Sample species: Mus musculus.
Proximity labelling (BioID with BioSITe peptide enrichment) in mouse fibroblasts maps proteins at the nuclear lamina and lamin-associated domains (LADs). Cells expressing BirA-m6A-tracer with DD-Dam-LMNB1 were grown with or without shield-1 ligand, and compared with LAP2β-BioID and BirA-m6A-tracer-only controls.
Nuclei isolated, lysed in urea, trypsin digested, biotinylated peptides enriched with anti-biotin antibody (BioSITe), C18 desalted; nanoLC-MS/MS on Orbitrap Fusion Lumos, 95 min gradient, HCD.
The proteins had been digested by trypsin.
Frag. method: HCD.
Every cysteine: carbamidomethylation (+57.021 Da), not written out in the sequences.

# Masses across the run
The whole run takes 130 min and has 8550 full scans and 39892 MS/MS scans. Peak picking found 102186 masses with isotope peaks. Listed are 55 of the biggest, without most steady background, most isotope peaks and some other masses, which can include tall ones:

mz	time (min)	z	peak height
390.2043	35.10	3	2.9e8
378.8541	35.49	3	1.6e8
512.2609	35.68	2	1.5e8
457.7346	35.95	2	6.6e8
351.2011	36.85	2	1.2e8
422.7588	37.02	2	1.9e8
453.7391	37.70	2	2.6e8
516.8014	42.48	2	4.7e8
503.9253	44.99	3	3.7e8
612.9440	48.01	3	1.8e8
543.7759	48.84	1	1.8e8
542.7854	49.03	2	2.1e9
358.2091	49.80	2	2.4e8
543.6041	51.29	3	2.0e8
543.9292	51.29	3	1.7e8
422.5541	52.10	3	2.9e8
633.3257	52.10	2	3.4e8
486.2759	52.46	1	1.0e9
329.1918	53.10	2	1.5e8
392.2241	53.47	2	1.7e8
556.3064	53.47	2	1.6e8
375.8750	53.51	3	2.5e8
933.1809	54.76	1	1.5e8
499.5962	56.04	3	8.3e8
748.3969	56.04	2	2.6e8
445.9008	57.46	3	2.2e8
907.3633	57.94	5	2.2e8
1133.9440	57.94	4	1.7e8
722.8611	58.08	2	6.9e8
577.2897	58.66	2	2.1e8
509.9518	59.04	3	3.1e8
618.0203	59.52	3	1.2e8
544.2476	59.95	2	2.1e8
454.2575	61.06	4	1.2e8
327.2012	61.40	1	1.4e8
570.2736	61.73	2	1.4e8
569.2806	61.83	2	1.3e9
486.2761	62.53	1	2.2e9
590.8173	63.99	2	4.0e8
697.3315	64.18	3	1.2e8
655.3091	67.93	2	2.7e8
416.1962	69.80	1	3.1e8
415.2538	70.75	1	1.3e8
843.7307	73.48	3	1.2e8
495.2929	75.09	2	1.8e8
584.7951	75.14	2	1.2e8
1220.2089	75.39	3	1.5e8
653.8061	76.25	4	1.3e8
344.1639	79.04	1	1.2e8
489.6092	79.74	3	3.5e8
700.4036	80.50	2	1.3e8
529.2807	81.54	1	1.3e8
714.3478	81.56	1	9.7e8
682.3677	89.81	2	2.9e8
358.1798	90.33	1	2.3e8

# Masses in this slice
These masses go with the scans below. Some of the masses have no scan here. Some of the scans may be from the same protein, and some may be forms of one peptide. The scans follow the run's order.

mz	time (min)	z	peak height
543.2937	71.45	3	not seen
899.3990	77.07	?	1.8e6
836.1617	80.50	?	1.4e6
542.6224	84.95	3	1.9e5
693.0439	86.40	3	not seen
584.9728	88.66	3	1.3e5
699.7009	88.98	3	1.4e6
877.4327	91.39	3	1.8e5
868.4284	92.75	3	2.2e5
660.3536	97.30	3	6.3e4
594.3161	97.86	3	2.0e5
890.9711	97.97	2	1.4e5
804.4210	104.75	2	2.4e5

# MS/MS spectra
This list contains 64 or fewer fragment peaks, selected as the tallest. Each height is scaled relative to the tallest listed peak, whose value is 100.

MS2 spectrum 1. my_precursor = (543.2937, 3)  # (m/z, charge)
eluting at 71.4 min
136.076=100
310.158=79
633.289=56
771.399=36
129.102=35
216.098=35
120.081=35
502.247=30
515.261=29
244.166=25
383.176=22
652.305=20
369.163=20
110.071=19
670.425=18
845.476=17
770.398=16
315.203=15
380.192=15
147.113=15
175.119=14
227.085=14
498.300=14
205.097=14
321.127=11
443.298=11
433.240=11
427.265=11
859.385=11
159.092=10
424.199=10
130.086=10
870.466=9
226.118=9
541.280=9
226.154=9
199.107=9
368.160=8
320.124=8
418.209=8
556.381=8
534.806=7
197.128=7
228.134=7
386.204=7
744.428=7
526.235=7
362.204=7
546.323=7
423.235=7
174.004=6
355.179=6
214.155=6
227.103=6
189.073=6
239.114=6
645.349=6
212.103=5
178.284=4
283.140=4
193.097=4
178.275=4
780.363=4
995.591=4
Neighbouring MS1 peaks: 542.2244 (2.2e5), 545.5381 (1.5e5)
ID: FK(+226.08)MPEVNIKAPK - good
Source protein: AHNAK nucleoprotein (Ahnak, E9Q616)
Peak labels: 147.113 [y1], 244.166 [y2], 315.203 [y3], 443.298 [y4], 556.381 [y5], 670.425 [y6], 995.591 [y9], 498.300 [y9^2+], 502.247 [b2], 633.289 [b3], 859.385 [b5], 129.102 [y1-18], 130.086 [y1-17], 226.154 [y2-18], 427.265 [internal NIKA], 120.081 [F immonium]

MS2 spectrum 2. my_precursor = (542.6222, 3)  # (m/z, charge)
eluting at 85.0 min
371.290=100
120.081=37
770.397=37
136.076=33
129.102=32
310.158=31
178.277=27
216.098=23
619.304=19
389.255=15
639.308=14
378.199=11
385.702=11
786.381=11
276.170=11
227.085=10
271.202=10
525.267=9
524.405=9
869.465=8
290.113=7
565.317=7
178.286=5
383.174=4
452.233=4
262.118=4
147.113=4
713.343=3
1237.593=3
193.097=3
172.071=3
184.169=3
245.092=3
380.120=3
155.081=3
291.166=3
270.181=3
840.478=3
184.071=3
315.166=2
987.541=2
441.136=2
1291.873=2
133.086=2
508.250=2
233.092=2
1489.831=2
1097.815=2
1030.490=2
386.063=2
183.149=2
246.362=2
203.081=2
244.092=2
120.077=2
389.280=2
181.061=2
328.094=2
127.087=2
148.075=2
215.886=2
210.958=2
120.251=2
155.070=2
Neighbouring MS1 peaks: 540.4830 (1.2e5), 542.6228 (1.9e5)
ID: FKLPK(+226.08)FNFSGSK - good
Source protein: AHNAK nucleoprotein (Ahnak, E9Q616)
Peak labels: 147.113 [y1], 291.166 [y3], 378.199 [y4], 525.267 [y5], 639.308 [y6], 786.381 [y7], 1237.593 [y9], 619.304 [y9^2+], 276.170 [b2], 389.255 [b3], 840.478 [b5], 987.541 [b6], 129.102 [y1-18], 565.317 [internal LPK(+226.08)], 713.343 [internal PK(+226.08)FN], 120.081 [F immonium]

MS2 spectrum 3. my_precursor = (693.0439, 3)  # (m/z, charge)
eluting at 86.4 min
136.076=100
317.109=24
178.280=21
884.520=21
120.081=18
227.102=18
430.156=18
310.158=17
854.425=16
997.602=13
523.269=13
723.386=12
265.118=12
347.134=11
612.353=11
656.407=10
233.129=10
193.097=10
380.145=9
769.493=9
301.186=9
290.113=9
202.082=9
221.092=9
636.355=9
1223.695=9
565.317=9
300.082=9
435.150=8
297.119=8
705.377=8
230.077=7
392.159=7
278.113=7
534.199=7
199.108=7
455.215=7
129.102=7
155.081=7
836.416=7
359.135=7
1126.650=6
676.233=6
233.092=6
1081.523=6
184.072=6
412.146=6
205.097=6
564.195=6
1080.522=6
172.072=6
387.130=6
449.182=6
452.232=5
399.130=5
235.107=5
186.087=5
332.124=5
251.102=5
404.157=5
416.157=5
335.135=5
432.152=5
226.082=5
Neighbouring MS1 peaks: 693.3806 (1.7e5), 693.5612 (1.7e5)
ID: APK(+226.08)ISMPEIDLNLKGPK - tentative
Source protein: AHNAK nucleoprotein (Ahnak, E9Q616), if the peptide is right
Peak labels: 301.186 [y3], 656.407 [y6], 769.493 [y7], 884.520 [y8], 997.602 [y9], 1126.650 [y10], 1223.695 [y11], 612.353 [y11^2+], 523.269 [b3], 636.355 [b4], 723.386 [b5], 854.425 [b6], 1080.522 [b8], 129.102 [y1-18], 705.377 [b5-18], 836.416 [b6-18], 455.215 [internal PEID], 565.317 [internal PK(+226.08)I], 1081.523 [b8 isotope]

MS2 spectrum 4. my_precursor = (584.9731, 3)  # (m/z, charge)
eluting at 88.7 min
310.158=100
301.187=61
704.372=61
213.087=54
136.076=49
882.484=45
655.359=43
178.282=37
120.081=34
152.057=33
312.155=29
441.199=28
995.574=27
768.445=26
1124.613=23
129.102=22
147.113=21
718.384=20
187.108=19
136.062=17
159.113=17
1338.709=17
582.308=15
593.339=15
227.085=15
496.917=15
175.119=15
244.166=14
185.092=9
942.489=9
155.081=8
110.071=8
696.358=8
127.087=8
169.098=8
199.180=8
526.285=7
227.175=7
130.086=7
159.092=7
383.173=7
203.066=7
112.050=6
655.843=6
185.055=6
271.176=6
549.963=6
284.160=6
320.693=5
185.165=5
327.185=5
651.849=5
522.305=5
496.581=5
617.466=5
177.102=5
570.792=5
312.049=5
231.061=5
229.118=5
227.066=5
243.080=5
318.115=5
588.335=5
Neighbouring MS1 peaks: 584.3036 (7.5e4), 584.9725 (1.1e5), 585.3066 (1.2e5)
ID: VSMPDVELNLK(+226.08)GPK - good
Source protein: AHNAK nucleoprotein (Ahnak, E9Q616)
Peak labels: 147.113 [y1], 244.166 [y2], 301.187 [y3], 655.359 [y4], 768.445 [y5], 882.484 [y6], 995.574 [y7], 1124.613 [y8], 1338.709 [y10], 718.384 [y11^2+], 187.108 [b2], 129.102 [y1-18], 130.086 [y1-17], 284.160 [y3-17], 169.098 [b2-18], 159.113 [a2], 312.155 [internal PDV], 441.199 [internal PDVE], 582.308 [internal NLK(+226.08)]

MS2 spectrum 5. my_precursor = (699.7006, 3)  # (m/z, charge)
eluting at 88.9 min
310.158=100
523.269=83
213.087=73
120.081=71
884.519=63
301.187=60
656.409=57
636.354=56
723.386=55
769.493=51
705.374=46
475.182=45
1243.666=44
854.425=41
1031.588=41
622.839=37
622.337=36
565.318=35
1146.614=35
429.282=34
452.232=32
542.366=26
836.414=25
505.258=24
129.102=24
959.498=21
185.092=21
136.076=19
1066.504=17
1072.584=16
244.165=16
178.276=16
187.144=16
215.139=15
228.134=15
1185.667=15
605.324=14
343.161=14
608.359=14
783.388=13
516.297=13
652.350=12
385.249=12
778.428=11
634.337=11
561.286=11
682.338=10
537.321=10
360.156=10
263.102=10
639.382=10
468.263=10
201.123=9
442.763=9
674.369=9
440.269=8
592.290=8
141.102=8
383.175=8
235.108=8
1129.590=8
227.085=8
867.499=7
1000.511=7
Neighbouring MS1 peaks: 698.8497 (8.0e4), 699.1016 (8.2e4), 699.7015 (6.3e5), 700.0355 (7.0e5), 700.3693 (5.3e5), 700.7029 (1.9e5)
ID: unassigned

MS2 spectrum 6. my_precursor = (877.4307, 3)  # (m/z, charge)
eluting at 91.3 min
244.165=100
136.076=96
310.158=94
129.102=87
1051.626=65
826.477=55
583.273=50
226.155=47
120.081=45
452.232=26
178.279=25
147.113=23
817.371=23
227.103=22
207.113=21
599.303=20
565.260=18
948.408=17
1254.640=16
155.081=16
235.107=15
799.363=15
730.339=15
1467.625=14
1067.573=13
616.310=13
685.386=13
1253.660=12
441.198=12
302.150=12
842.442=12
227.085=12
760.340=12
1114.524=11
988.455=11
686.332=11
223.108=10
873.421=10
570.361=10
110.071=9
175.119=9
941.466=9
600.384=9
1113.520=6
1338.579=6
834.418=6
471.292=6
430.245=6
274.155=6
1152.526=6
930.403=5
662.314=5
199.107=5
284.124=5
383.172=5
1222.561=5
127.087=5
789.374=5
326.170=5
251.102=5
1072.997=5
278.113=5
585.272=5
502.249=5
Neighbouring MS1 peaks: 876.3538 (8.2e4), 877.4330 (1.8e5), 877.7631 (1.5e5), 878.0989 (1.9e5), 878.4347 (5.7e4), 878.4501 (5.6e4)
ID: MPK(+226.08)FSMPGFKGEGPEVDVNLPK - fair
Source protein: AHNAK nucleoprotein (Ahnak, E9Q616), if the peptide is right
Peak labels: 147.113 [y1], 244.165 [y2], 471.292 [y4], 570.361 [y5], 685.386 [y6], 1067.573 [y10], 583.273 [b3], 730.339 [b4], 817.371 [b5], 948.408 [b6], 129.102 [y1-18], 226.155 [y2-18], 565.260 [b3-18], 799.363 [b5-18], 930.403 [b6-18], 789.374 [a5], 284.124 [internal EGP], 302.150 [internal PGF], 326.170 [internal PEV], 430.245 [internal PGFK], 441.198 [internal PEVD], 599.303 [internal PK(+226.08)F], 616.310 [internal PGFKGE], 686.332 [internal PK(+226.08)FS], 120.081 [F immonium]

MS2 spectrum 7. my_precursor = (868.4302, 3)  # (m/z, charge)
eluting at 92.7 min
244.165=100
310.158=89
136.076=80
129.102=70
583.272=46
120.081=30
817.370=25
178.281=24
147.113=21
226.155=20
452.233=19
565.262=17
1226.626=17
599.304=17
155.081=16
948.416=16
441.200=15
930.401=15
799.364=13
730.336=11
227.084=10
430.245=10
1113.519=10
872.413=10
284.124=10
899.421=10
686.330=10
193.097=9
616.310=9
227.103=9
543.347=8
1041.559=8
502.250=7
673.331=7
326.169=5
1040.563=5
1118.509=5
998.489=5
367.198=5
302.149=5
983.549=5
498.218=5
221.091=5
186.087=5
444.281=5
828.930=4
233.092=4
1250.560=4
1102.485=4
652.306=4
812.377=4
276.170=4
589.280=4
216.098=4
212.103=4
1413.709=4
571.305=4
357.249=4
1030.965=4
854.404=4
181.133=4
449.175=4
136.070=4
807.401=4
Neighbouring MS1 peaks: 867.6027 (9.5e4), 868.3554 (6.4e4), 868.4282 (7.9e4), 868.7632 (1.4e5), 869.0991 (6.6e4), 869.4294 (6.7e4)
ID: none found

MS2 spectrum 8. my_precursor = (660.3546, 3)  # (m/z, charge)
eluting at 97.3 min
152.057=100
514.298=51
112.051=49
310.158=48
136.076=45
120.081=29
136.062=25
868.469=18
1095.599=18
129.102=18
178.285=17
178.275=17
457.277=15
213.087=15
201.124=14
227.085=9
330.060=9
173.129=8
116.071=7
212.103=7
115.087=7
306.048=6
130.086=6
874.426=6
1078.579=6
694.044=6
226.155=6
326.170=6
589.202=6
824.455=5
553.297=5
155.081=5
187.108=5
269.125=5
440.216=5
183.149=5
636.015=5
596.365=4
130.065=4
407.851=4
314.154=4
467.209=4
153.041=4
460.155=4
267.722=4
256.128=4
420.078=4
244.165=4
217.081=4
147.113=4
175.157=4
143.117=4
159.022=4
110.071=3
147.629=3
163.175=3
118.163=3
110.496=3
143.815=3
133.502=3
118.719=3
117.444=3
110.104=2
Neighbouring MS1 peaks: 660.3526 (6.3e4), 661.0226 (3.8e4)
ID: ISMPDLNLNLK(+226.08)GPNVK - tentative
Source protein: AHNAK nucleoprotein (Ahnak, E9Q616), if the peptide is right
Peak labels: 147.113 [y1], 457.277 [y4], 514.298 [y5], 868.469 [y6], 1095.599 [y8], 824.455 [y13^2+], 201.124 [b2], 129.102 [y1-18], 130.086 [y1-17], 1078.579 [y8-17], 314.154 [b3-18], 173.129 [a2], 269.125 [internal GPN], 326.170 [internal PDL], 440.216 [internal PDLN], 553.297 [internal PDLNL]

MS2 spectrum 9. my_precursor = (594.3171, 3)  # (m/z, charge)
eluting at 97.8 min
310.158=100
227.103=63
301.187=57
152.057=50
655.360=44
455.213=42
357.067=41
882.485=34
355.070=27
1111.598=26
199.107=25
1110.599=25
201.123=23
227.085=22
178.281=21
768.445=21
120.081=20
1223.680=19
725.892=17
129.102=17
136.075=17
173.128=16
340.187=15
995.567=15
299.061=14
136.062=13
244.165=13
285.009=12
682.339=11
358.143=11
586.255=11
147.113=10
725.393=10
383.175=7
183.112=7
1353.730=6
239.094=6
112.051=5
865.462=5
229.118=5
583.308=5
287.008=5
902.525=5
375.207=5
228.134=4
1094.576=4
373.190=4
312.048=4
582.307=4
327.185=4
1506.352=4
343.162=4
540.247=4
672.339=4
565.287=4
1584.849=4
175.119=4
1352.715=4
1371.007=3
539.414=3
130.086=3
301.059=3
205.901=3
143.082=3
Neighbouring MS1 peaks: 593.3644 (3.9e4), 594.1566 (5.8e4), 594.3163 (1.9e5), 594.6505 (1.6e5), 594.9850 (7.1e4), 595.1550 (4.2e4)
ID: ISMPEIDLNLK(+226.08)GPK - good
Source protein: AHNAK nucleoprotein (Ahnak, E9Q616)
Peak labels: 147.113 [y1], 244.165 [y2], 301.187 [y3], 655.360 [y4], 768.445 [y5], 882.485 [y6], 995.567 [y7], 1110.599 [y8], 1223.680 [y9], 1352.715 [y10], 725.393 [y11^2+], 201.123 [b2], 129.102 [y1-18], 130.086 [y1-17], 865.462 [y6-17], 183.112 [b2-18], 540.247 [b5-18], 173.128 [a2], 340.187 [internal PEI], 343.162 [internal DLN], 358.143 [internal MPE], 455.213 [internal PEID], 582.307 [internal NLK(+226.08)], 682.339 [internal PEIDLN], 725.892 [y11^2+ isotope], 1111.598 [y8 isotope], 1353.730 [y10 isotope]

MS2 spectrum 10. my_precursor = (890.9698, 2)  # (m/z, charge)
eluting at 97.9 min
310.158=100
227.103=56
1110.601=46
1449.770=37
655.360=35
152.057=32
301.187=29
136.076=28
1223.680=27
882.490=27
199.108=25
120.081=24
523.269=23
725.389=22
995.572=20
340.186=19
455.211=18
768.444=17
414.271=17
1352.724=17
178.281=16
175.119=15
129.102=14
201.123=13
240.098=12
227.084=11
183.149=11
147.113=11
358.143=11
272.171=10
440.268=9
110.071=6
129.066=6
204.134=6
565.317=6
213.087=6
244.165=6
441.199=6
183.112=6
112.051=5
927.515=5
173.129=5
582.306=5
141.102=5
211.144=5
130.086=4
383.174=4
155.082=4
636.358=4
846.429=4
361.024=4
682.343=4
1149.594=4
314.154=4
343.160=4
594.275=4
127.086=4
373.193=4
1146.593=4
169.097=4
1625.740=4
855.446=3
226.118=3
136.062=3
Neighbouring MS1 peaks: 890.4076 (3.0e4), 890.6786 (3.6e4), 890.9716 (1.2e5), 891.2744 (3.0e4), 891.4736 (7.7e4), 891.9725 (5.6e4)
The same neutral mass as scan 9, in a different charge state and at about the same time. Recurring here: scan 9's y4, y5, y6, y7, y8, y9, y10 and y11^2+.
ID: ISMPEIDLNLK(+226.08)GPK - good
Source protein: AHNAK nucleoprotein (Ahnak, E9Q616)
Peak labels: 147.113 [y1], 244.165 [y2], 301.187 [y3], 655.360 [y4], 768.444 [y5], 882.490 [y6], 995.572 [y7], 1110.601 [y8], 1223.680 [y9], 1352.724 [y10], 1449.770 [y11], 725.389 [y11^2+], 201.123 [b2], 129.102 [y1-18], 130.086 [y1-17], 183.112 [b2-18], 314.154 [b3-18], 173.129 [a2], 340.186 [internal PEI], 343.160 [internal DLN], 358.143 [internal MPE], 455.211 [internal PEID], 582.306 [internal NLK(+226.08)], 682.343 [internal PEIDLN]

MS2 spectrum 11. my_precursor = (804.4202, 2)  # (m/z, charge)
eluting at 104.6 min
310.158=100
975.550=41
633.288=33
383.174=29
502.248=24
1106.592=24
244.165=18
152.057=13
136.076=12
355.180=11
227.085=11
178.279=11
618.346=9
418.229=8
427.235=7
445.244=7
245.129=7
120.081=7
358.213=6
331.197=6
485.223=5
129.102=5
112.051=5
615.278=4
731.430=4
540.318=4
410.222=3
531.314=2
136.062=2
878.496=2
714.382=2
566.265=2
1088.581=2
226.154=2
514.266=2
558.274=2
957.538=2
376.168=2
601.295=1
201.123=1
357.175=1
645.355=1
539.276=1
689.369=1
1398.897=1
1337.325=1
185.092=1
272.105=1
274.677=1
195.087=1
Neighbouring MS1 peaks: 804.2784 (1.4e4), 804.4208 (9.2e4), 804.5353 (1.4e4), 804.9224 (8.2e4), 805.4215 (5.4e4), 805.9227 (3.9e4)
ID: FK(+226.08)MPFLSISSPK - good
Source protein: AHNAK nucleoprotein (Ahnak, E9Q616)
Peak labels: 244.165 [y2], 331.197 [y3], 418.229 [y4], 531.314 [y5], 618.346 [y6], 731.430 [y7], 878.496 [y8], 975.550 [y9], 1106.592 [y10], 502.248 [b2], 633.288 [b3], 129.102 [y1-18], 226.154 [y2-18], 957.538 [y9-18], 1088.581 [y10-18], 485.223 [b2-17], 615.278 [b3-18], 185.092 [internal SP], 201.123 [internal LS], 245.129 [internal PF], 358.213 [internal PFL], 376.168 [internal MPF], 445.244 [internal PFLS], 120.081 [F immonium]

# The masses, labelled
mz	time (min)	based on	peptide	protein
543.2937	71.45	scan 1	FK(+226.08)MPEVNIKAPK	Ahnak
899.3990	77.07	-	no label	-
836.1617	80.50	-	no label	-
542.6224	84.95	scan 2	FKLPK(+226.08)FNFSGSK	Ahnak
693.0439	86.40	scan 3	APK(+226.08)ISMPEIDLNLKGPK (only a guess)	Ahnak, if the peptide is right
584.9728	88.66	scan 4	VSMPDVELNLK(+226.08)GPK	Ahnak
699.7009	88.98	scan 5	no label	-
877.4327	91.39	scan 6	MPK(+226.08)FSMPGFKGEGPEVDVNLPK (uncertain)	Ahnak, if the peptide is right
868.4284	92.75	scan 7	no label	-
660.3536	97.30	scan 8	ISMPDLNLNLK(+226.08)GPNVK (only a guess)	Ahnak, if the peptide is right
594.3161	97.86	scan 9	ISMPEIDLNLK(+226.08)GPK	Ahnak
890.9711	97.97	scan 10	ISMPEIDLNLK(+226.08)GPK	Ahnak
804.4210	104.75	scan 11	FK(+226.08)MPFLSISSPK	Ahnak

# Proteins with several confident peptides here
- Scans 1, 2, 4, 9, 10 and 11: 5 peptides of AHNAK nucleoprotein (Ahnak, E9Q616). These scans cover residues 2935-2946, 3080-3091, 3131-3156 and 4035-4048 of its 5656 residues. Scans 3, 6 and 8 may belong here too.